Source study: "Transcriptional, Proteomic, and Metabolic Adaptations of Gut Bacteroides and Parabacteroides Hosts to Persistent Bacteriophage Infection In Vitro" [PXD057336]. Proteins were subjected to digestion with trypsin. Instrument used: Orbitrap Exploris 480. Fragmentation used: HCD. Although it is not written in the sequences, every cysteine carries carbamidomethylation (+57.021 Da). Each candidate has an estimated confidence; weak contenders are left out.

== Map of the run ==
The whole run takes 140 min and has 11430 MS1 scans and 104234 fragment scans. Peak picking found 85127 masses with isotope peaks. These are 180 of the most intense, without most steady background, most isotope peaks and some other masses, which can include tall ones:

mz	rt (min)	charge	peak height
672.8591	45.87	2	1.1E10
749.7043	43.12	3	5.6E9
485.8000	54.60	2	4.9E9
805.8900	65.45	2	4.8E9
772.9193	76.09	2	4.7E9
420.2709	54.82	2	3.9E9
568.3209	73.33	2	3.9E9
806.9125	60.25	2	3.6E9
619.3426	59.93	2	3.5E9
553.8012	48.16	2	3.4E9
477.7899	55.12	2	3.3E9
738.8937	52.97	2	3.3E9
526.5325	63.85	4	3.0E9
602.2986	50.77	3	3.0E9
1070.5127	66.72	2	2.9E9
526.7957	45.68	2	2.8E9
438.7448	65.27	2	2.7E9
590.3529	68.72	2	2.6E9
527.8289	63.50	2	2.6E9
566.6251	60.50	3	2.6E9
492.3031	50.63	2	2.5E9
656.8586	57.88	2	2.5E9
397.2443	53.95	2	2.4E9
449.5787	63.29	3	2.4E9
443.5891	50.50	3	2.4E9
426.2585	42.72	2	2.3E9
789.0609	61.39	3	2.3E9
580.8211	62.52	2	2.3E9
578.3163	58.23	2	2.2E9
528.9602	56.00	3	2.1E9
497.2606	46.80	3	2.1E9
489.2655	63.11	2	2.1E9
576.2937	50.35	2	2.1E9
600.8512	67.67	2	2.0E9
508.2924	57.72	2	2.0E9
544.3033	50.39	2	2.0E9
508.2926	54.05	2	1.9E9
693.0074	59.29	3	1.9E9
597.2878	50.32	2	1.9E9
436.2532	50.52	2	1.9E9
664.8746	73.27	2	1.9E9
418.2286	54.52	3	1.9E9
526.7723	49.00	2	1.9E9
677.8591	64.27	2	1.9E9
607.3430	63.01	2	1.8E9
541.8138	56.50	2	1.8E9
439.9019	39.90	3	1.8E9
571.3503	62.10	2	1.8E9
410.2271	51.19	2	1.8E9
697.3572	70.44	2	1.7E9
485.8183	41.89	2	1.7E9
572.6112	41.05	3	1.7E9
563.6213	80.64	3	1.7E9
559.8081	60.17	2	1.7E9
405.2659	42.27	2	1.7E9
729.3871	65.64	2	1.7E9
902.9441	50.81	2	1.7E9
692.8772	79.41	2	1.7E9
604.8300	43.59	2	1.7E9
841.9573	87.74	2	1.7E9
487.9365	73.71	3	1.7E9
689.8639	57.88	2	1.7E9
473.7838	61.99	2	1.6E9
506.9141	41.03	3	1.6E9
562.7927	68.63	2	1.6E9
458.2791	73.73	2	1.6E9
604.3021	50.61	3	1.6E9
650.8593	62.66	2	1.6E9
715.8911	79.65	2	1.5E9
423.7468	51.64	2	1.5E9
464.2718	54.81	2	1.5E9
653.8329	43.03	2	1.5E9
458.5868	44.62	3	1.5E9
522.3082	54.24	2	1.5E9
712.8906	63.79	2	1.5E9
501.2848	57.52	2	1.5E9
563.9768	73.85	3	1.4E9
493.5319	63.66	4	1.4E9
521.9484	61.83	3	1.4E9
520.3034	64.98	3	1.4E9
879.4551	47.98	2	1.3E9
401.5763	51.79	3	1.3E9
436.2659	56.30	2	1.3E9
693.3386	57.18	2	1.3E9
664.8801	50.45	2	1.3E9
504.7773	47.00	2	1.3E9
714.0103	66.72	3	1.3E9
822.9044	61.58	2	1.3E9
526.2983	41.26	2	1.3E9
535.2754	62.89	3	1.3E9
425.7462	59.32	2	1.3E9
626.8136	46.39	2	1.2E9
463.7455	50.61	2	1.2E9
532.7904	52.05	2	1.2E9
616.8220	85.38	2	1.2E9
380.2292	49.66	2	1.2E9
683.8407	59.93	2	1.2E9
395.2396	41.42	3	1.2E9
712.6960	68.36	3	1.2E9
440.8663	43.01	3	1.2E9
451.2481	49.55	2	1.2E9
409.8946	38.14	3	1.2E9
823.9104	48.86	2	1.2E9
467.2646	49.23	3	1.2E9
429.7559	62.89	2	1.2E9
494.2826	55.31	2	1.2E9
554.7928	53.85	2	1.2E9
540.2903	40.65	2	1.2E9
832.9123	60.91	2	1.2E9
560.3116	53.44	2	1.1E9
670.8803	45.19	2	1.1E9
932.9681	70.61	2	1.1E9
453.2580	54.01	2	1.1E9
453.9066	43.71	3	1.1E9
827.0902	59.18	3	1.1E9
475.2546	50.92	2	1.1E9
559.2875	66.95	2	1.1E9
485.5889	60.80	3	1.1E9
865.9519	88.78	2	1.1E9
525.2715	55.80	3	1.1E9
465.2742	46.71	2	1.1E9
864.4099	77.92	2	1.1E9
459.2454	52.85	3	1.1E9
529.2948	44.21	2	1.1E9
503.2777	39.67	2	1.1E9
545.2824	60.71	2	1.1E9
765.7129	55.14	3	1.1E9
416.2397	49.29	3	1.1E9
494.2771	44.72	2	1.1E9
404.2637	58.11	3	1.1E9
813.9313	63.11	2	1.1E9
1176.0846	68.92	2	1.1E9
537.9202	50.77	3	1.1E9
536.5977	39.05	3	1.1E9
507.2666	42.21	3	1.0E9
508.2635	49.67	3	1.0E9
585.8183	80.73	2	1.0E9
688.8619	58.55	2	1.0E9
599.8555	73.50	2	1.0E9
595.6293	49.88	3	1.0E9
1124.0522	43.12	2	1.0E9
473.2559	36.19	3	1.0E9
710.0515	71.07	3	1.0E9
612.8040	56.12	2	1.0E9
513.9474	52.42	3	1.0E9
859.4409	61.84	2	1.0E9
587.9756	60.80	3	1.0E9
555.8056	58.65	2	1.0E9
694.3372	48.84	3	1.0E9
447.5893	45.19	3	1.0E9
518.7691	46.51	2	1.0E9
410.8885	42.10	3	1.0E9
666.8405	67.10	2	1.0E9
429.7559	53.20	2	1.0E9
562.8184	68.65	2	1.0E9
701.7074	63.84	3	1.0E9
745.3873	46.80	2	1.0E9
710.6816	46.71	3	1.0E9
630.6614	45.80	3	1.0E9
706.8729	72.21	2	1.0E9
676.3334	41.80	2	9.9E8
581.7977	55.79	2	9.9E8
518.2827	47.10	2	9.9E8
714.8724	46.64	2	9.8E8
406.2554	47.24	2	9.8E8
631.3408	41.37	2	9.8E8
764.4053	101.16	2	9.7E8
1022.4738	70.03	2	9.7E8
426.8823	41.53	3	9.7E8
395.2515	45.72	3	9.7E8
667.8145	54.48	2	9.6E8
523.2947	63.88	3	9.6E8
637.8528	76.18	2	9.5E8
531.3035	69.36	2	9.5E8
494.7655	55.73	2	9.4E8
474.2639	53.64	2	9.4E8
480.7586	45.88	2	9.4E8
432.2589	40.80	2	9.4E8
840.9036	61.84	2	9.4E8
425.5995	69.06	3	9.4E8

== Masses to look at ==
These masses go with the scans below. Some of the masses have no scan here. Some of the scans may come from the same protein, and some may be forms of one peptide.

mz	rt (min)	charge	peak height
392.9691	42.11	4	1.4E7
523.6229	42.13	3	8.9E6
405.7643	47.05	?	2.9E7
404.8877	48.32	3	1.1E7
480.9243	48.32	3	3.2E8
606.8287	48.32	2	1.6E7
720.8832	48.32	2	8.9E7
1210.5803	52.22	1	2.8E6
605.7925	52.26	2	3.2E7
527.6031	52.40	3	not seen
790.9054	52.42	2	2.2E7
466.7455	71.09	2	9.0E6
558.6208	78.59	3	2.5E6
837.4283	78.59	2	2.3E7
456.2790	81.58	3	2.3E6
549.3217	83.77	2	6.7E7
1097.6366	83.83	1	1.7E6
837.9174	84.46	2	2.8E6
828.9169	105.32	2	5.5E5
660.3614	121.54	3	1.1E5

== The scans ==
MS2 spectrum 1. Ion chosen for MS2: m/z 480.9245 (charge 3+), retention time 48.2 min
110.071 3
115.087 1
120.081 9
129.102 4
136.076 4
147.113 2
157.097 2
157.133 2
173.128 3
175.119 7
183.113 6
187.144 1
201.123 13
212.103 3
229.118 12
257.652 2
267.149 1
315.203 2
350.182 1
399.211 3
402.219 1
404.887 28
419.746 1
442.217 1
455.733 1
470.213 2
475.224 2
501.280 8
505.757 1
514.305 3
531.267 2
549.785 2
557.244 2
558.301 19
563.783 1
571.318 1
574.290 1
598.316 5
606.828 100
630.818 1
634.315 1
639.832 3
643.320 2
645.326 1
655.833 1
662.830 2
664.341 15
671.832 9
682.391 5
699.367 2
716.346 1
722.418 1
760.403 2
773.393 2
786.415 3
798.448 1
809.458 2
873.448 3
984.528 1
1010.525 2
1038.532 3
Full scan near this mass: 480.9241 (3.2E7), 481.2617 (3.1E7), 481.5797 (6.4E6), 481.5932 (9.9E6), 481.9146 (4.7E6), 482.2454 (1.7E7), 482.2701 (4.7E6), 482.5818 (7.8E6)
Explained peaks:
| m/z | ion |
|---|---|
| 175.119 | y1 |
| 257.652 | y4++ |
| 682.391 | y6 |
| 419.746 | y7++ |
| 501.280 | y8++ |
| 558.301 | y9++ |
| 606.828 | y10++ |
| 404.887 | y10+++ |
| 664.341 | y11++ |
| 229.118 | b2 |
| 984.528 | y8-NH3 |
| 549.785 | y9-NH3++ |
| 598.316 | y10-NH3++ |
| 655.833 | y11-NH3++ |
| 201.123 | a2 |
| 212.103 | int(PN) |
| 531.267 | int(PNYR) |
| 136.076 | imm(Y) |
Potential peptides:
  IDPNYRPAPIER (prob. 99%)

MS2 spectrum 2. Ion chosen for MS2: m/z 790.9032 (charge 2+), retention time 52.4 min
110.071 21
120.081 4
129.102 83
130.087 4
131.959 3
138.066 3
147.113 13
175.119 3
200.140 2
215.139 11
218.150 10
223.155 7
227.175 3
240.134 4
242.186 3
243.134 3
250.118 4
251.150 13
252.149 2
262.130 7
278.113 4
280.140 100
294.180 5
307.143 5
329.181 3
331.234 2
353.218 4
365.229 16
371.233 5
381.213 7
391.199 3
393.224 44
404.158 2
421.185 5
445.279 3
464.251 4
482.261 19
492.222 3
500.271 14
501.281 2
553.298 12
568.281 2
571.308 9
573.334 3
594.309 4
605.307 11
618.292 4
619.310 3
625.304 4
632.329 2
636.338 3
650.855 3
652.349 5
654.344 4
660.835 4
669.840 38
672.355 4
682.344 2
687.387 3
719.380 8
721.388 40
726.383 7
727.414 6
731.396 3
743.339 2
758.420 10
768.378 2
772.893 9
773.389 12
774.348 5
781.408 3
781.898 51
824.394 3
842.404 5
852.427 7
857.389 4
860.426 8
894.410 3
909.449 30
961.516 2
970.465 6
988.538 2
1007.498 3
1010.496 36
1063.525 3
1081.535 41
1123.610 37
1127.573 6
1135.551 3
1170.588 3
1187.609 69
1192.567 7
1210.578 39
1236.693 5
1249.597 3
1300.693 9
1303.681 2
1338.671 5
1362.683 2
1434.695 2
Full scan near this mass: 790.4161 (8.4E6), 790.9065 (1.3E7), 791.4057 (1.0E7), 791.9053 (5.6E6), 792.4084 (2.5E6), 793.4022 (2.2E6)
Explained peaks:
| m/z | ion |
|---|---|
| 147.113 | y1 |
| 294.180 | y2 |
| 381.213 | y3 |
| 482.261 | y4 |
| 553.298 | y5 |
| 721.388 | y7 |
| 852.427 | y8 |
| 909.449 | y9 |
| 1010.496 | y10 |
| 1081.535 | y11 |
| 1210.578 | y12 |
| 1338.671 | y13 |
| 669.840 | y13++ |
| 726.383 | y14++ |
| 243.134 | b2 |
| 371.233 | b3 |
| 500.271 | b4 |
| 571.308 | b5 |
| 672.355 | b6 |
| 860.426 | b8 |
| 1434.695 | b14 |
| 129.102 | y1-H2O |
| 130.087 | y1-NH3 |
| 464.251 | y4-H2O |
| 1063.525 | y11-H2O |
| 1192.567 | y12-H2O |
| 660.835 | y13-H2O++ |
| 353.218 | b3-H2O |
| 654.344 | b6-H2O |
| 842.404 | b8-H2O |
| 215.139 | a2 |
| 781.898 | p-H2O++ |
| 240.134 | int(PAA) |
| 242.186 | int(LK) |
| 329.181 | int(KEA) |
| 120.081 | imm(F) |
Potential peptides:
  ELKEATGMPAATSFK (prob. 99%)
Another precursor seems to contribute: AAHLPEQM[Oxidation]IQNIAK [z=2] - y2 218.150, b3 280.140, y3 331.234, b4 393.224, y4 445.279, y5 573.334, b8 894.410, y8 961.516, b9 1007.498, b10 1135.551, y10 1187.609, b11 1249.597, y11 1300.693, b12 1362.683

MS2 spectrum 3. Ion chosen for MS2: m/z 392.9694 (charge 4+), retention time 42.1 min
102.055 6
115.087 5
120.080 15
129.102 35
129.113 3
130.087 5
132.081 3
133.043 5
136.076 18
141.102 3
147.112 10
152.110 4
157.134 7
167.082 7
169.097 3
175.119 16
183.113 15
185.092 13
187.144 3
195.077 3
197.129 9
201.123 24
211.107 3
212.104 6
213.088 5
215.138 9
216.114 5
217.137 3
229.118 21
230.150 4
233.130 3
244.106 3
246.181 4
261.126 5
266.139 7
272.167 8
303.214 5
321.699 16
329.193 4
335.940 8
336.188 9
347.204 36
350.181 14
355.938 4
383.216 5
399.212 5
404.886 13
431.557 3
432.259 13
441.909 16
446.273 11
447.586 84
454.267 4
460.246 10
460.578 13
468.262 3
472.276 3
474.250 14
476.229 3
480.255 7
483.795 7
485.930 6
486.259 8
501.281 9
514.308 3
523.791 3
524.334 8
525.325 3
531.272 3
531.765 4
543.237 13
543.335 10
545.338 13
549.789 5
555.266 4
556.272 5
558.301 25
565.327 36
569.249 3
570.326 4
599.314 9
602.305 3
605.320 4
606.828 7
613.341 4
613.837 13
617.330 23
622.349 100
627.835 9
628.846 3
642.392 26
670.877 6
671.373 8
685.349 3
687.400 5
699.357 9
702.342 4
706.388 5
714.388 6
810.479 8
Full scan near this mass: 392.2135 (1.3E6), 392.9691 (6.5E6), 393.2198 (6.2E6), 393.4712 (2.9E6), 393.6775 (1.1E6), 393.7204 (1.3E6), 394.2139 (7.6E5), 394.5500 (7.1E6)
Relative to scan 1, the neutral mass is about 128.10 Da heavier. The peaks in common include scan 1's b2. Shifted by that mass, divided by the ion's charge: scan 1's y1 to 303.214 (y2 here), y4++ to 321.699 (y5++ here), y6 to 810.479 (y7 here), y7++ to 483.795 (y8++ here), y8++ to 565.327 (y9++ here).
Explained peaks:
| m/z | ion |
|---|---|
| 147.112 | y1 |
| 303.214 | y2 |
| 152.110 | y2++ |
| 432.259 | y3 |
| 545.338 | y4 |
| 642.392 | y5 |
| 321.699 | y5++ |
| 810.479 | y7 |
| 483.795 | y8++ |
| 565.327 | y9++ |
| 622.349 | y10++ |
| 670.877 | y11++ |
| 447.586 | y11+++ |
| 335.940 | y11++++ |
| 485.930 | y12+++ |
| 229.118 | b2 |
| 129.102 | y1-H2O |
| 130.087 | y1-NH3 |
| 613.341 | y10-H2O++ |
| 613.837 | y10-NH3++ |
| 211.107 | b2-H2O |
| 201.123 | a2 |
| 141.102 | int(PA-CO) |
| 169.097 | int(PA) |
| 185.092 | int(DP-CO) |
| 212.104 | int(PN) |
| 213.088 | int(DP) |
| 699.357 | int(PNYRPA) |
| 102.055 | imm(E) |
| 129.113 | imm(R) |
| 136.076 | imm(Y) |
| 336.188 | y11++++ isotope |
| 671.373 | y11++ isotope |
Potential peptides:
  IDPNYRPAPIERK (prob. 99%)
Another precursor seems to contribute: ELTKYPVATR [z=3] - y1 175.119, y3 347.204, y4 446.273, b4 472.276, y6 706.388

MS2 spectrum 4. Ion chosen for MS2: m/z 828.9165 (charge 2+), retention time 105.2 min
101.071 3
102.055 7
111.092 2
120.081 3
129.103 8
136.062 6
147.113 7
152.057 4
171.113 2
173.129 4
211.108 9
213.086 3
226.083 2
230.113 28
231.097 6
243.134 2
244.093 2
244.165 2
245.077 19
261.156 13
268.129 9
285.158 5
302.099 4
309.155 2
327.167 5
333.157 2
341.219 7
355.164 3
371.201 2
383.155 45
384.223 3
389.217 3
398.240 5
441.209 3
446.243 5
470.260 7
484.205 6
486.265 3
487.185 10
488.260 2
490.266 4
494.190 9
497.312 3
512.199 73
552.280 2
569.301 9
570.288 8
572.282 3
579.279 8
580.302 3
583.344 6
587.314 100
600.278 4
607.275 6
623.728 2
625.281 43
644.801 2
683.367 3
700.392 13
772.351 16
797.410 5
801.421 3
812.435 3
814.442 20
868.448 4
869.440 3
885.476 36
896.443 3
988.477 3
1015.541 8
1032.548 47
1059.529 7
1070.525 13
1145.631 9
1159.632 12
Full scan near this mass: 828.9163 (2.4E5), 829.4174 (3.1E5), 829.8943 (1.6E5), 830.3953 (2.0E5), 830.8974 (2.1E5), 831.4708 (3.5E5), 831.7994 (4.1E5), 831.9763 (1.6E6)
Explained peaks:
| m/z | ion |
|---|---|
| 147.113 | y1 |
| 261.156 | y2 |
| 389.217 | y3 |
| 490.266 | y4 |
| 587.314 | y5 |
| 700.392 | y6 |
| 814.442 | y7 |
| 885.476 | y8 |
| 1032.548 | y9 |
| 1145.631 | y10 |
| 211.108 | b2 |
| 268.129 | b3 |
| 383.155 | b4 |
| 512.199 | b5 |
| 625.281 | b6 |
| 772.351 | b7 |
| 1070.525 | b10 |
| 129.103 | y1-H2O |
| 371.201 | y3-H2O |
| 569.301 | y5-H2O |
| 570.288 | y5-NH3 |
| 683.367 | y6-NH3 |
| 797.410 | y7-NH3 |
| 868.448 | y8-NH3 |
| 494.190 | b5-H2O |
| 607.275 | b6-H2O |
| 355.164 | a4 |
| 484.205 | a5 |
| 230.113 | int(TQ) |
| 243.134 | int(EL) |
| 245.077 | int(DE) |
| 302.099 | int(GDE) |
| 309.155 | int(PTQ-H2O) |
| 327.167 | int(PTQ) |
| 333.157 | int(FAN) |
| 441.209 | int(PTQN) |
| 446.243 | int(LFAN) |
| 101.071 | imm(Q) |
| 102.055 | imm(E) |
| 120.081 | imm(F) |
Potential peptides:
  LN[Ammonia-loss]GDELFANIPTQNK (prob. 70%)
  something unlisted (prob. 30%)

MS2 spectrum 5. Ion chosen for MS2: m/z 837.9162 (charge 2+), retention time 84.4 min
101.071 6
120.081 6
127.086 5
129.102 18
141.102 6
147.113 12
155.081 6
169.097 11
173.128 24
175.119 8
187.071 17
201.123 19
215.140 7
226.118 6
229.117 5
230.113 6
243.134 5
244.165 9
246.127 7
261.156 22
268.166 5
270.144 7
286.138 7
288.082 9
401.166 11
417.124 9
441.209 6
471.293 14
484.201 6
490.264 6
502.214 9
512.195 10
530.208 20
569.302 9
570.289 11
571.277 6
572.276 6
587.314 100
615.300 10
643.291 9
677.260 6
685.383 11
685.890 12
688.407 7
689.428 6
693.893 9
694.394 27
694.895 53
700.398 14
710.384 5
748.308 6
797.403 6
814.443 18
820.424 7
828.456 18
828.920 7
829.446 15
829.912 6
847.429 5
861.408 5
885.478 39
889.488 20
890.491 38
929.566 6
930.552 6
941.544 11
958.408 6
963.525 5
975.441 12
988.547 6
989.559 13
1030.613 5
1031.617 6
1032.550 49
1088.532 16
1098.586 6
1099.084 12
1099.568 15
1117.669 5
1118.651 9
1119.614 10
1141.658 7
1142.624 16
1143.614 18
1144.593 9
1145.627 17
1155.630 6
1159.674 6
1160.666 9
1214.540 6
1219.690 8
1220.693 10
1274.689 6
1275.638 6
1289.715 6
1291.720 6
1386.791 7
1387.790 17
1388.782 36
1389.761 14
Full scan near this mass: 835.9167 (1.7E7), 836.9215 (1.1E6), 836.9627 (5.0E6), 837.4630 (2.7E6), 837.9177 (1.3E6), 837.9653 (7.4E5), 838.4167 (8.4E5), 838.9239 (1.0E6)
Explained peaks:
| m/z | ion |
|---|---|
| 147.113 | y1 |
| 261.156 | y2 |
| 490.264 | y4 |
| 587.314 | y5 |
| 700.398 | y6 |
| 814.443 | y7 |
| 885.478 | y8 |
| 1032.550 | y9 |
| 1145.627 | y10 |
| 1274.689 | y11 |
| 229.117 | b2 |
| 286.138 | b3 |
| 401.166 | b4 |
| 530.208 | b5 |
| 643.291 | b6 |
| 861.408 | b8 |
| 975.441 | b9 |
| 1088.532 | b10 |
| 129.102 | y1-H2O |
| 569.302 | y5-H2O |
| 570.289 | y5-NH3 |
| 797.403 | y7-NH3 |
| 512.195 | b5-H2O |
| 958.408 | b9-NH3 |
| 201.123 | a2 |
| 502.214 | a5 |
| 615.300 | a6 |
| 828.920 | p-H2O++ |
| 288.082 | int(N[Deamidated]GD) |
| 417.124 | int(N[Deamidated]GDE) |
| 441.209 | int(PTQN) |
| 101.071 | imm(Q) |
| 120.081 | imm(F) |
Potential peptides:
  LN[Deamidated]GDELFANIPTQNK (prob. 98%)

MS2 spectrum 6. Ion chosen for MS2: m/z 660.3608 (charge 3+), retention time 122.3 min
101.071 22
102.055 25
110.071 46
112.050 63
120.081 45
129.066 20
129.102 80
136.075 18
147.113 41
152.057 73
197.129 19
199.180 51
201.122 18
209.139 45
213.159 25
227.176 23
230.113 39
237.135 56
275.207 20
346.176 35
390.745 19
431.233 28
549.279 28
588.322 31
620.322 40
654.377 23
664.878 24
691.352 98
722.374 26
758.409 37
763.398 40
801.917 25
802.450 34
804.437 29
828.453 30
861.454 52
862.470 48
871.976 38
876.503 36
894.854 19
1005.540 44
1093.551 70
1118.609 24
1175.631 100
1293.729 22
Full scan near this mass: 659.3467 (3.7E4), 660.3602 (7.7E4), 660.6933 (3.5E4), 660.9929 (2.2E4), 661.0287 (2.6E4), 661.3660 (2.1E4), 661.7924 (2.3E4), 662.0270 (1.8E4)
Explained peaks:
| m/z | ion |
|---|---|
| 147.113 | y1 |
| 275.207 | y2 |
| 763.398 | y6 |
| 876.503 | y7 |
| 1005.540 | y8 |
| 1118.609 | y9 |
| 1175.631 | y10 |
| 588.322 | y10++ |
| 828.453 | y16++ |
| 871.976 | y17++ |
| 237.135 | b2 |
| 549.279 | b6 |
| 620.322 | b7 |
| 691.352 | b8 |
| 346.176 | b8++ |
| 804.437 | b9 |
| 861.454 | b10 |
| 431.233 | b10++ |
| 129.102 | y1-H2O |
| 209.139 | a2 |
| 101.071 | int(AG-CO) |
| 129.066 | int(AG) |
| 102.055 | imm(E) |
| 110.071 | imm(H) |
Potential peptides:
  HVSPAGAAIGLELDEIMKK (prob. 99%)

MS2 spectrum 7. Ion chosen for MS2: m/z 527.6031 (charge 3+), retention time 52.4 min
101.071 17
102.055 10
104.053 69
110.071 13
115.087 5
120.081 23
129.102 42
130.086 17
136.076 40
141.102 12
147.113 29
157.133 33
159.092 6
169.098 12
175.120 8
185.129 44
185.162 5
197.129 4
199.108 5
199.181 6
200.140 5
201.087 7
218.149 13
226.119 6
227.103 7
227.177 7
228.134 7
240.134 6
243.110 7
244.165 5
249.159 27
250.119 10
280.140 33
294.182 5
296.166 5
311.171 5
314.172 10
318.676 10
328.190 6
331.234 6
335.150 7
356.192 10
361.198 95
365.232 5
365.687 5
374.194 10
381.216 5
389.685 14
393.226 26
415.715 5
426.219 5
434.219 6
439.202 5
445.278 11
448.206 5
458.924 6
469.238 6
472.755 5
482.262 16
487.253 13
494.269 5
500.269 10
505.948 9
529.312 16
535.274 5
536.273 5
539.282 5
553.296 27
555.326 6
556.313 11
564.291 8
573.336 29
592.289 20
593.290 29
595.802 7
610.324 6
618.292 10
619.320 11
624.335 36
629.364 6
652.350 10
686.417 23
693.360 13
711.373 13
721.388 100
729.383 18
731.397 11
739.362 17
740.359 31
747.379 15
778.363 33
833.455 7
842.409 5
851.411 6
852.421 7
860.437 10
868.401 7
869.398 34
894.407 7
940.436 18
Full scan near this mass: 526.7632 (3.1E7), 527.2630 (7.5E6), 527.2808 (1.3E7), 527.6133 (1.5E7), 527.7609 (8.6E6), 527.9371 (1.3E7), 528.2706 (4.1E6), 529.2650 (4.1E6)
The same neutral mass as scan 2, at another charge and at about the same time. Recurring here: that scan's b4, y1, y2, y3, y4, y5, y7 and y8.
Explained peaks:
| m/z | ion |
|---|---|
| 147.113 | y1 |
| 294.182 | y2 |
| 381.216 | y3 |
| 482.262 | y4 |
| 553.296 | y5 |
| 624.335 | y6 |
| 721.388 | y7 |
| 361.198 | y7++ |
| 852.421 | y8 |
| 500.269 | b4 |
| 729.383 | b7 |
| 129.102 | y1-H2O |
| 130.086 | y1-NH3 |
| 536.273 | y5-NH3 |
| 711.373 | b7-H2O |
| 356.192 | b7-H2O++ |
| 842.409 | b8-H2O |
| 940.436 | b9-NH3 |
| 592.289 | b12-NH3++ |
| 102.055 | a1 |
| 240.134 | int(PAA) |
| 104.053 | imm(M) |
| 120.081 | imm(F) |
Potential peptides:
  ELKEATGMPAATSFK (prob. 99%)
Another precursor seems to contribute: AAHLPEQM[Oxidation]IQNIAK [z=3] - y2 218.149, b3 280.140, y3 331.234, b4 393.226, y4 445.278, y5 573.336, b6 619.320, y6 686.417, b7 747.379, y7 833.455

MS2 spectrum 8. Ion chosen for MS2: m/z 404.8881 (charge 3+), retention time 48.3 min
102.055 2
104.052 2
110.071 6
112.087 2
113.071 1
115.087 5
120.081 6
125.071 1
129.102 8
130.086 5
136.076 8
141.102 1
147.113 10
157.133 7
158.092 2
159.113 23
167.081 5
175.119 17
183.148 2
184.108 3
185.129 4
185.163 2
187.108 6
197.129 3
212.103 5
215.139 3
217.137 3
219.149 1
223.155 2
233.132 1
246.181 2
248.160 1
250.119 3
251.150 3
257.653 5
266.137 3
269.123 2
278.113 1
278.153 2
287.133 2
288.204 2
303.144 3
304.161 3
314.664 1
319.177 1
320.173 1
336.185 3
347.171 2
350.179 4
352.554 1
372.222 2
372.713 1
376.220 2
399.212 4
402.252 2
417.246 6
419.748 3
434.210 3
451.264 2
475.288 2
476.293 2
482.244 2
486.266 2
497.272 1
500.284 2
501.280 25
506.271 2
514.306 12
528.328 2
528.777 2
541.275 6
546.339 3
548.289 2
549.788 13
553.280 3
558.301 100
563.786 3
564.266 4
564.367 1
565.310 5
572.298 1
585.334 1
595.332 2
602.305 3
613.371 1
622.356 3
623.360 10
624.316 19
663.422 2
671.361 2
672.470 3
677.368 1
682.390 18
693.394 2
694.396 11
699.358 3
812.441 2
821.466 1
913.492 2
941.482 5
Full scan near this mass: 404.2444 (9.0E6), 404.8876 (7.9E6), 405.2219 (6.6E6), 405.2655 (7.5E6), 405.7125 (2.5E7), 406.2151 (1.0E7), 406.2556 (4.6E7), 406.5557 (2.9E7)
Relative to scan 1, this peptide measures about 228.11 Da lighter. The two peak together, so the shorter may have broken off the longer in the ion source. Shared peaks include scan 1's y1, y4++, y6, y7++, y8++ and y9++.
Explained peaks:
| m/z | ion |
|---|---|
| 175.119 | y1 |
| 304.161 | y2 |
| 417.246 | y3 |
| 257.653 | y4++ |
| 585.334 | y5 |
| 682.390 | y6 |
| 419.748 | y7++ |
| 501.280 | y8++ |
| 558.301 | y9++ |
| 212.103 | b2 |
| 266.137 | b4++ |
| 314.664 | b5++ |
| 699.358 | b6 |
| 350.179 | b6++ |
| 158.092 | y1-NH3 |
| 287.133 | y2-NH3 |
| 497.272 | y4-NH3 |
| 821.466 | y7-NH3 |
| 549.788 | y9-NH3++ |
| 184.108 | a2 |
| 347.171 | a3 |
| 671.361 | a6 |
| 399.212 | p-NH3+++ |
| 250.119 | int(NY-CO) |
| 278.113 | int(NY) |
| 320.173 | int(YR) |
| 102.055 | imm(E) |
| 112.087 | imm(R-NH3) |
| 136.076 | imm(Y) |
Potential peptides:
  PNYRPAPIER (prob. 99%)

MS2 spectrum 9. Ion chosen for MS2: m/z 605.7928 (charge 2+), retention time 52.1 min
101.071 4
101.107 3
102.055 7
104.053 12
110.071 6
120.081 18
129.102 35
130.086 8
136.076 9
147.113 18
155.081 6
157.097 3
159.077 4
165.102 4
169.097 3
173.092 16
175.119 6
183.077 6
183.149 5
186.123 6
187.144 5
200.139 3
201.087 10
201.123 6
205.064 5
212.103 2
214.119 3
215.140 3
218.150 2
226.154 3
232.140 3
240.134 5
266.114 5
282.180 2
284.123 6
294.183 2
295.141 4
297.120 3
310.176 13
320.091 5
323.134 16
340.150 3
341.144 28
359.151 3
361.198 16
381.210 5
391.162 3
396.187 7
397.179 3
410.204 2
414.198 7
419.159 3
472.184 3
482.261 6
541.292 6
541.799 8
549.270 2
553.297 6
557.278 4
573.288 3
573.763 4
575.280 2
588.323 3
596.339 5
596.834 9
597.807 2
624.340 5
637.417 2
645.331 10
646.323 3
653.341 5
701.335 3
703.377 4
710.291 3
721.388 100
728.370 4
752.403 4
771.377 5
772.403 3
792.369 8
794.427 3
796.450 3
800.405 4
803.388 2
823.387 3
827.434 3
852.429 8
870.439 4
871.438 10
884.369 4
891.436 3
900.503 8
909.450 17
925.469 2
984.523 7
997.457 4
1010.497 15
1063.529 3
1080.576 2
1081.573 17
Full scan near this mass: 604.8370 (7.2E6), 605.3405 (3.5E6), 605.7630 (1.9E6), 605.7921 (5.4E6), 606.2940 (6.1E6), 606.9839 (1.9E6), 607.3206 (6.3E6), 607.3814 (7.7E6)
Compared with scan 7, the neutral mass is about 370.22 Da lighter. Recurring here: that scan's y2, y3, y4, y5, y6, y7, y7++ and y8.
Explained peaks:
| m/z | ion |
|---|---|
| 147.113 | y1 |
| 294.183 | y2 |
| 381.210 | y3 |
| 482.261 | y4 |
| 553.297 | y5 |
| 624.340 | y6 |
| 721.388 | y7 |
| 361.198 | y7++ |
| 852.429 | y8 |
| 909.450 | y9 |
| 1010.497 | y10 |
| 201.087 | b2 |
| 129.102 | y1-H2O |
| 130.086 | y1-NH3 |
| 703.377 | y7-H2O |
| 891.436 | y9-H2O |
| 1063.529 | y11-H2O |
| 183.077 | b2-H2O |
| 284.123 | b3-H2O |
| 341.144 | b4-H2O |
| 472.184 | b5-H2O |
| 102.055 | a1 |
| 173.092 | a2 |
| 159.077 | int(TG) |
| 169.097 | int(PA) |
| 240.134 | int(PAA) |
| 575.280 | int(PAATSF) |
| 101.107 | imm(K) |
| 104.053 | imm(M) |
| 120.081 | imm(F) |
Potential peptides:
  EATGMPAATSFK (prob. 99%)
Another precursor seems to contribute: M[Oxidation]GDVM[Oxidation]GDLQGR [z=2] - y1 175.119, b2 205.064, y2 232.140, b3 320.091, b4 419.159, y6 645.331, y7 792.369

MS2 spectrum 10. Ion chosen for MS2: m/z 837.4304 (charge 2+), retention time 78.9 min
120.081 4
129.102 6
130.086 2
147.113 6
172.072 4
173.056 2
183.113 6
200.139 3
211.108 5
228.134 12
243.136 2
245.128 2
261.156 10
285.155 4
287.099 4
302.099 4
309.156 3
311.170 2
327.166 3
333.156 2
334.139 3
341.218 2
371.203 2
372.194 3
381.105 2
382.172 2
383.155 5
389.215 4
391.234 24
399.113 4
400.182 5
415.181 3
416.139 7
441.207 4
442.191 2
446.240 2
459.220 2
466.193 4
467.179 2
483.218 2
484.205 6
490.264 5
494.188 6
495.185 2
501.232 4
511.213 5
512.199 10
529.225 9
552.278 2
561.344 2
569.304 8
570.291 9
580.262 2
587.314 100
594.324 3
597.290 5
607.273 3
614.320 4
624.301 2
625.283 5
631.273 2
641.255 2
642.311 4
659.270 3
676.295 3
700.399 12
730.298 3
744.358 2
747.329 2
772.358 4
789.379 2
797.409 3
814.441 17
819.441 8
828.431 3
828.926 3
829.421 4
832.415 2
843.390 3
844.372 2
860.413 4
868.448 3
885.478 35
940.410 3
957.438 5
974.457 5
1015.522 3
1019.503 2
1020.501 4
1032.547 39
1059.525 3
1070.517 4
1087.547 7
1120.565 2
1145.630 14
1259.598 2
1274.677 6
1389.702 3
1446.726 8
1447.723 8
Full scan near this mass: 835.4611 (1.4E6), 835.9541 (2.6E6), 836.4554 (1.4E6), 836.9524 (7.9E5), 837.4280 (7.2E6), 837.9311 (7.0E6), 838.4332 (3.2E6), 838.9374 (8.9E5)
Against scan 5, the neutral mass is about 0.97 Da lighter. The peaks in common include scan 5's y4, y5, y6, y7, y8, y9, y10 and y11. Shifted by that mass: scan 5's b5 to 529.225, b6 to 642.311, b9 to 974.457, b10 to 1087.547.
Explained peaks:
| m/z | ion |
|---|---|
| 147.113 | y1 |
| 261.156 | y2 |
| 389.215 | y3 |
| 490.264 | y4 |
| 587.314 | y5 |
| 700.399 | y6 |
| 814.441 | y7 |
| 885.478 | y8 |
| 1032.547 | y9 |
| 1145.630 | y10 |
| 1274.677 | y11 |
| 1389.702 | y12 |
| 1446.726 | y13 |
| 228.134 | b2 |
| 285.155 | b3 |
| 400.182 | b4 |
| 529.225 | b5 |
| 642.311 | b6 |
| 789.379 | b7 |
| 860.413 | b8 |
| 974.457 | b9 |
| 1087.547 | b10 |
| 129.102 | y1-H2O |
| 130.086 | y1-NH3 |
| 371.203 | y3-H2O |
| 569.304 | y5-H2O |
| 570.291 | y5-NH3 |
| 797.409 | y7-NH3 |
| 868.448 | y8-NH3 |
| 1015.522 | y9-NH3 |
| 211.108 | b2-NH3 |
| 382.172 | b4-H2O |
| 383.155 | b4-NH3 |
| 511.213 | b5-H2O |
| 512.199 | b5-NH3 |
| 624.301 | b6-H2O |
| 625.283 | b6-NH3 |
| 772.358 | b7-NH3 |
| 843.390 | b8-NH3 |
| 957.438 | b9-NH3 |
| 1070.517 | b10-NH3 |
| 200.139 | a2 |
| 501.232 | a5 |
| 832.415 | a8 |
| 172.072 | int(NG) |
| 173.056 | int(GD) |
| 287.099 | int(NGD) |
| 302.099 | int(GDE) |
| 309.156 | int(PTQ-H2O) |
| 327.166 | int(PTQ) |
| 333.156 | int(FAN) |
| 415.181 | int(GDEL) |
| 416.139 | int(NGDE) |
| 441.207 | int(PTQN) |
| 446.240 | int(LFAN) |
| 120.081 | imm(F) |
| 1447.723 | y13 isotope |
Potential peptides:
  LNGDELFANIPTQNK (prob. 99%)

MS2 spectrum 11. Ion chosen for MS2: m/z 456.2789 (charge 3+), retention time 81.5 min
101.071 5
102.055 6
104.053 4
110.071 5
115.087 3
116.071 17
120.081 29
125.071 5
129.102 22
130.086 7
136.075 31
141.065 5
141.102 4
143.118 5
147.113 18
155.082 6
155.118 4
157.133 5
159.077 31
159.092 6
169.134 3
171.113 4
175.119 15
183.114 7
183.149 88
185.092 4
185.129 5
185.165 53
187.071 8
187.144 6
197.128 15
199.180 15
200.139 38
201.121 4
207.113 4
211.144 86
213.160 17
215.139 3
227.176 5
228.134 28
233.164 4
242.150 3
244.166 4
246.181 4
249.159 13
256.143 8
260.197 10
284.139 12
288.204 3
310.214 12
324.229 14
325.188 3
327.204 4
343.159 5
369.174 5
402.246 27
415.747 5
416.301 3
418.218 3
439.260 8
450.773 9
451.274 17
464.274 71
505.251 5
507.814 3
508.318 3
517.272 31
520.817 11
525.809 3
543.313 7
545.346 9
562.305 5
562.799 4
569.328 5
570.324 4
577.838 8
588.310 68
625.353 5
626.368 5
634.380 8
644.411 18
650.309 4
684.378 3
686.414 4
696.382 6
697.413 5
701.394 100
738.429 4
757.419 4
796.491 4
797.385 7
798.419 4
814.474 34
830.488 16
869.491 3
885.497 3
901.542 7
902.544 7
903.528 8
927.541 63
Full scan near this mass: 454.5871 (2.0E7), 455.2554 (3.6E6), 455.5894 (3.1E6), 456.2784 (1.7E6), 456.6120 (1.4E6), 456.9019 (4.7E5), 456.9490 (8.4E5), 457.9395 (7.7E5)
Explained peaks:
| m/z | ion |
|---|---|
| 175.119 | y1 |
| 288.204 | y2 |
| 416.301 | y3 |
| 545.346 | y4 |
| 644.411 | y5 |
| 830.488 | y6 |
| 415.747 | y6++ |
| 927.541 | y7 |
| 464.274 | y7++ |
| 520.817 | y8++ |
| 577.838 | y9++ |
| 634.380 | y10++ |
| 213.160 | b2 |
| 327.204 | b3 |
| 200.139 | y3-NH3++ |
| 569.328 | y9-NH3++ |
| 185.165 | a2 |
| 325.188 | int(NLP) |
| 102.055 | imm(E) |
| 159.092 | imm(W) |
Potential peptides:
  VLNLPWVEKIR (prob. 99%)

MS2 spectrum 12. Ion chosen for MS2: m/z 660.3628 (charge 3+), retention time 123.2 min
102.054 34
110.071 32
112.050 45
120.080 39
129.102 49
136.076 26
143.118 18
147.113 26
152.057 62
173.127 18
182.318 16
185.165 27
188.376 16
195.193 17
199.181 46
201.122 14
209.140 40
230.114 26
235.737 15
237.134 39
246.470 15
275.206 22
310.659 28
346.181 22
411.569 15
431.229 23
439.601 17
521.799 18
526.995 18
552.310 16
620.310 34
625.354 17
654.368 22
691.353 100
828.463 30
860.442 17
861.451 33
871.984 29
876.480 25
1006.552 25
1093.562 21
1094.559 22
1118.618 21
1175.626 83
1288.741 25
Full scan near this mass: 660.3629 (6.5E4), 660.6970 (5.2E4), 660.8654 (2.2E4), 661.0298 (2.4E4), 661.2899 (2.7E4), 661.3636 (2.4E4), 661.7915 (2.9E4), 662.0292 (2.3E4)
The same precursor as scan 6. Recurring here: that scan's b10, b10++, y1, y2, y9, y10, y16++ and y17++.
Explained peaks:
| m/z | ion |
|---|---|
| 147.113 | y1 |
| 275.206 | y2 |
| 876.480 | y7 |
| 1118.618 | y9 |
| 1175.626 | y10 |
| 1288.741 | y11 |
| 828.463 | y16++ |
| 871.984 | y17++ |
| 237.134 | b2 |
| 620.310 | b7 |
| 310.659 | b7++ |
| 691.353 | b8 |
| 346.181 | b8++ |
| 861.451 | b10 |
| 431.229 | b10++ |
| 129.102 | y1-H2O |
| 209.140 | a2 |
| 654.368 | p-H2O+++ |
| 102.054 | imm(E) |
| 110.071 | imm(H) |
Potential peptides:
  HVSPAGAAIGLELDEIMKK (prob. 90%)

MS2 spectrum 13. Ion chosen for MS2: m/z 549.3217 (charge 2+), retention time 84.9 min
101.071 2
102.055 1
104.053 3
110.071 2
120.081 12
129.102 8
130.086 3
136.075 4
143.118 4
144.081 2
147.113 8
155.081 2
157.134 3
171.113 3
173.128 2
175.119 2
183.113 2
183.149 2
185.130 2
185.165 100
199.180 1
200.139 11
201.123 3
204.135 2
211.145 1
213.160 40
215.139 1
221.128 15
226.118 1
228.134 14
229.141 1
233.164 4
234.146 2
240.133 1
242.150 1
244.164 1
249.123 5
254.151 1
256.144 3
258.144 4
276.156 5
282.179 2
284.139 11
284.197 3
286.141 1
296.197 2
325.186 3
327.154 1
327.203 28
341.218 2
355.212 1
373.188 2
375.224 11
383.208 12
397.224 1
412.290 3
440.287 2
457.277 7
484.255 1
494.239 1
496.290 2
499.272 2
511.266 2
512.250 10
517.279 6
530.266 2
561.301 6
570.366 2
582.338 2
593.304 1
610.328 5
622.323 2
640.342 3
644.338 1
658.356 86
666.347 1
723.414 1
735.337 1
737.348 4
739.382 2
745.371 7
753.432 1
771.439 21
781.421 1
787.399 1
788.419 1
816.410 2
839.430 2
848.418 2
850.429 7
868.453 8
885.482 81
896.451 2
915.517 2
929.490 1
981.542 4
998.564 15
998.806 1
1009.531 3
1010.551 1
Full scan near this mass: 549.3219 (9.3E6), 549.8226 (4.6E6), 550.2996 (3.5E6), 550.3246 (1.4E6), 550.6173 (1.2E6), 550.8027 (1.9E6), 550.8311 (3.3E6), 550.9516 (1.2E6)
Against scan 11, this peptide measures about 269.19 Da lighter. The peaks in common include scan 11's b2 and b3. Shifted by that mass: scan 11's y3 to 147.113 (y1 here), y4 to 276.156 (y2 here), y5 to 375.224 (y3 here), y6 to 561.301 (y4 here), y7 to 658.356 (y5 here).
Explained peaks:
| m/z | ion |
|---|---|
| 147.113 | y1 |
| 276.156 | y2 |
| 375.224 | y3 |
| 561.301 | y4 |
| 658.356 | y5 |
| 771.439 | y6 |
| 885.482 | y7 |
| 998.564 | y8 |
| 213.160 | b2 |
| 327.203 | b3 |
| 440.287 | b4 |
| 723.414 | b6 |
| 129.102 | y1-H2O |
| 130.086 | y1-NH3 |
| 258.144 | y2-H2O |
| 640.342 | y5-H2O |
| 753.432 | y6-H2O |
| 868.453 | y7-NH3 |
| 981.542 | y8-NH3 |
| 185.165 | a2 |
| 412.290 | a4 |
| 183.149 | int(LP-CO) |
| 200.139 | int(LN-CO) |
| 211.145 | int(LP) |
| 228.134 | int(LN) |
| 256.144 | int(PW-CO) |
| 284.139 | int(PW) |
| 325.186 | int(NLP) |
| 341.218 | int(LNL) |
| 383.208 | int(PWV) |
| 397.224 | int(LPW) |
| 496.290 | int(LPWV) |
| 511.266 | int(NLPW) |
| 512.250 | int(PWVE) |
| 102.055 | imm(E) |
Potential peptides:
  VLNLPWVEK (prob. 99%)
Another precursor seems to contribute: GLLAPMPWSK [z=2] - b2 171.113, y2 234.146, b3 284.197, y4 517.279, y6 745.371, y7 816.410, y8 929.490

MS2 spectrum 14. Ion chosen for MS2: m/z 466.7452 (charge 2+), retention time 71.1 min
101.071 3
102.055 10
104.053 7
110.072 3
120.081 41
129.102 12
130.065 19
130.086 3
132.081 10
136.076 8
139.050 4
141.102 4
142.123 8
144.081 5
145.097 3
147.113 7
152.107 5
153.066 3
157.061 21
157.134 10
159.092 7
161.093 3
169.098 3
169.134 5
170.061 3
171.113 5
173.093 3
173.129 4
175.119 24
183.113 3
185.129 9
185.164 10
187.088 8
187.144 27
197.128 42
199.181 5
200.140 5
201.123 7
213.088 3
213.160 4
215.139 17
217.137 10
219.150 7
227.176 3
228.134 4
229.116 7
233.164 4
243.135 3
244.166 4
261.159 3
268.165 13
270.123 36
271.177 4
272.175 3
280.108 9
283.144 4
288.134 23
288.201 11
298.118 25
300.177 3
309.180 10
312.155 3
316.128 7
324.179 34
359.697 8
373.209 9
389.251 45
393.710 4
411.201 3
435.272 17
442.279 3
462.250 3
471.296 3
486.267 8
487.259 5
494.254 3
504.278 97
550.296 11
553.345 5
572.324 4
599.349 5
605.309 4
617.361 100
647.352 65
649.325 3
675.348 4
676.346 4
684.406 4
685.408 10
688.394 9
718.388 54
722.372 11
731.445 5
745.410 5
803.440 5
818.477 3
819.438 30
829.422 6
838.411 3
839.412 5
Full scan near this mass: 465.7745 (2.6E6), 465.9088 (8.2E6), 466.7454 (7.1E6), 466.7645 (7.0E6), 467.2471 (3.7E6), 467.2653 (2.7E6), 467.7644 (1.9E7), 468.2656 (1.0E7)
Explained peaks:
| m/z | ion |
|---|---|
| 175.119 | y1 |
| 288.201 | y2 |
| 389.251 | y3 |
| 504.278 | y4 |
| 617.361 | y5 |
| 309.180 | y5++ |
| 803.440 | y6 |
| 316.128 | b2 |
| 271.177 | y2-NH3 |
| 486.267 | y4-H2O |
| 599.349 | y5-H2O |
| 300.177 | y5-H2O++ |
| 393.710 | y6-NH3++ |
| 298.118 | b2-H2O |
| 411.201 | b3-H2O |
| 102.055 | a1 |
| 288.134 | a2 |
| 159.092 | imm(W) |
Potential peptides:
  EWLDTLR (prob. 99%)

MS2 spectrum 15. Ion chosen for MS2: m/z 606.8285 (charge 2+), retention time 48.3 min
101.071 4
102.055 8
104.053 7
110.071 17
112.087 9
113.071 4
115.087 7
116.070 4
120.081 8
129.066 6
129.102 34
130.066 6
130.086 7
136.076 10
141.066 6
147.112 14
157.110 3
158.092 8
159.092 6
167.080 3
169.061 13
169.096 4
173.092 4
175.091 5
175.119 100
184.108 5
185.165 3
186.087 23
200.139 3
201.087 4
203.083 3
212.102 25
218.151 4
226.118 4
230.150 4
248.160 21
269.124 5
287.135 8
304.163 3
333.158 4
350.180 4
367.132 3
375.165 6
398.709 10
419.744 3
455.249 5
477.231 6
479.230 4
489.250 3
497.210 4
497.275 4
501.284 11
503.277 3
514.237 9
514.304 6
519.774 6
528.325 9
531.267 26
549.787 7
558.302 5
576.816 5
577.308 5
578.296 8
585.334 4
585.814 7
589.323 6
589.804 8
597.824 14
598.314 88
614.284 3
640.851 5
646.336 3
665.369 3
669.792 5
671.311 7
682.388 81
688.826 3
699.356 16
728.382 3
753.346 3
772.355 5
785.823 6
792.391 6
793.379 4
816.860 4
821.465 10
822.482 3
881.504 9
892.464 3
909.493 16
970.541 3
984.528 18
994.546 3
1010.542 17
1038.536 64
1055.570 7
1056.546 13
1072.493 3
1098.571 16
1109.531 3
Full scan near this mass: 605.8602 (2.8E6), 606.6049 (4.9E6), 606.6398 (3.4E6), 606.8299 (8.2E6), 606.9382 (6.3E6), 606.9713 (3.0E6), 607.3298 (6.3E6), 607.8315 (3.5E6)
Same neutral mass as scan 8, in a different charge state and at about the same time. Recurring here: scan 8's b6++, y1, y2, y5, y6, y7++, y8++ and y9++.
Explained peaks:
| m/z | ion |
|---|---|
| 175.119 | y1 |
| 304.163 | y2 |
| 514.304 | y4 |
| 585.334 | y5 |
| 682.388 | y6 |
| 419.744 | y7++ |
| 501.284 | y8++ |
| 558.302 | y9++ |
| 212.102 | b2 |
| 375.165 | b3 |
| 531.267 | b4 |
| 699.356 | b6 |
| 350.180 | b6++ |
| 398.709 | b7++ |
| 909.493 | b8 |
| 455.249 | b8++ |
| 1038.536 | b9 |
| 519.774 | b9++ |
| 157.110 | y1-H2O |
| 158.092 | y1-NH3 |
| 287.135 | y2-NH3 |
| 497.275 | y4-NH3 |
| 665.369 | y6-NH3 |
| 821.465 | y7-NH3 |
| 984.528 | y8-NH3 |
| 1098.571 | y9-NH3 |
| 549.787 | y9-NH3++ |
| 514.237 | b4-NH3 |
| 892.464 | b8-NH3 |
| 184.108 | a2 |
| 881.504 | a8 |
| 1010.542 | a9 |
| 597.824 | p-H2O++ |
| 598.314 | p-NH3++ |
| 169.096 | int(PA) |
| 102.055 | imm(E) |
| 112.087 | imm(R-NH3) |
| 136.076 | imm(Y) |
Potential peptides:
  PNYRPAPIER (prob. 99%)

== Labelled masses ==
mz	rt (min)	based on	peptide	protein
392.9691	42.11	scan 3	IDPNYRPAPIERK	Phosphoribosylaminoimidazolecarboxamide formyltransferase (A0A414KX44)
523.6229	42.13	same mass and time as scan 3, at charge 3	IDPNYRPAPIERK	Phosphoribosylaminoimidazolecarboxamide formyltransferase (A0A414KX44)
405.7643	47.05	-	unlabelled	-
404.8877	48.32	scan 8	PNYRPAPIER	Phosphoribosylaminoimidazolecarboxamide formyltransferase (A0A414KX44)
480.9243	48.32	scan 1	IDPNYRPAPIER	Phosphoribosylaminoimidazolecarboxamide formyltransferase (A0A414KX44)
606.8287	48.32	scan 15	PNYRPAPIER	Phosphoribosylaminoimidazolecarboxamide formyltransferase (A0A414KX44)
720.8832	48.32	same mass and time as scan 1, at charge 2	IDPNYRPAPIER	Phosphoribosylaminoimidazolecarboxamide formyltransferase (A0A414KX44)
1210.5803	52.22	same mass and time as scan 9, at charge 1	EATGMPAATSFK	Phosphoribosylaminoimidazolecarboxamide formyltransferase (A0A414KX44)
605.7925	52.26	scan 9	EATGMPAATSFK	Phosphoribosylaminoimidazolecarboxamide formyltransferase (A0A414KX44)
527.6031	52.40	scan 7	ELKEATGMPAATSFK	Phosphoribosylaminoimidazolecarboxamide formyltransferase (A0A414KX44)
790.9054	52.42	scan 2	ELKEATGMPAATSFK	Phosphoribosylaminoimidazolecarboxamide formyltransferase (A0A414KX44)
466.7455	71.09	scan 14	EWLDTLR	Phosphoribosylaminoimidazolecarboxamide formyltransferase (A0A414KX44)
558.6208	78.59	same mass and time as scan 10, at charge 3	LNGDELFANIPTQNK	Phosphoribosylaminoimidazolecarboxamide formyltransferase (A0A414KX44)
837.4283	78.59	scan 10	LNGDELFANIPTQNK	Phosphoribosylaminoimidazolecarboxamide formyltransferase (A0A414KX44)
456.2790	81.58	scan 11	VLNLPWVEKIR	Phosphoribosylaminoimidazolecarboxamide formyltransferase (A0A414KX44)
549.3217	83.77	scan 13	VLNLPWVEK	Phosphoribosylaminoimidazolecarboxamide formyltransferase (A0A414KX44)
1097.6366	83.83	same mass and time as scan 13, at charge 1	VLNLPWVEK	Phosphoribosylaminoimidazolecarboxamide formyltransferase (A0A414KX44)
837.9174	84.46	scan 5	LN[Deamidated]GDELFANIPTQNK	Phosphoribosylaminoimidazolecarboxamide formyltransferase (A0A414KX44)
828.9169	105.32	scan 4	LN[Ammonia-loss]GDELFANIPTQNK (uncertain)	Phosphoribosylaminoimidazolecarboxamide formyltransferase (A0A414KX44), if the peptide is right
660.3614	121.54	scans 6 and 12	HVSPAGAAIGLELDEIMKK	Phosphoribosylaminoimidazolecarboxamide formyltransferase (A0A414KX44)

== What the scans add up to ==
- Scans 1, 2, 3, 5, 6, 7, 8, 9, 10, 11, 12, 13, 14 and 15: 10 peptides of Phosphoribosylaminoimidazolecarboxamide formyltransferase (DW712_23950, A0A414KX44, Bacteroides intestinalis). These scans cover residues 53-86, 166-178, 194-208, 273-283 and 326-332 of its 392 residues. Scan 4 may belong here too.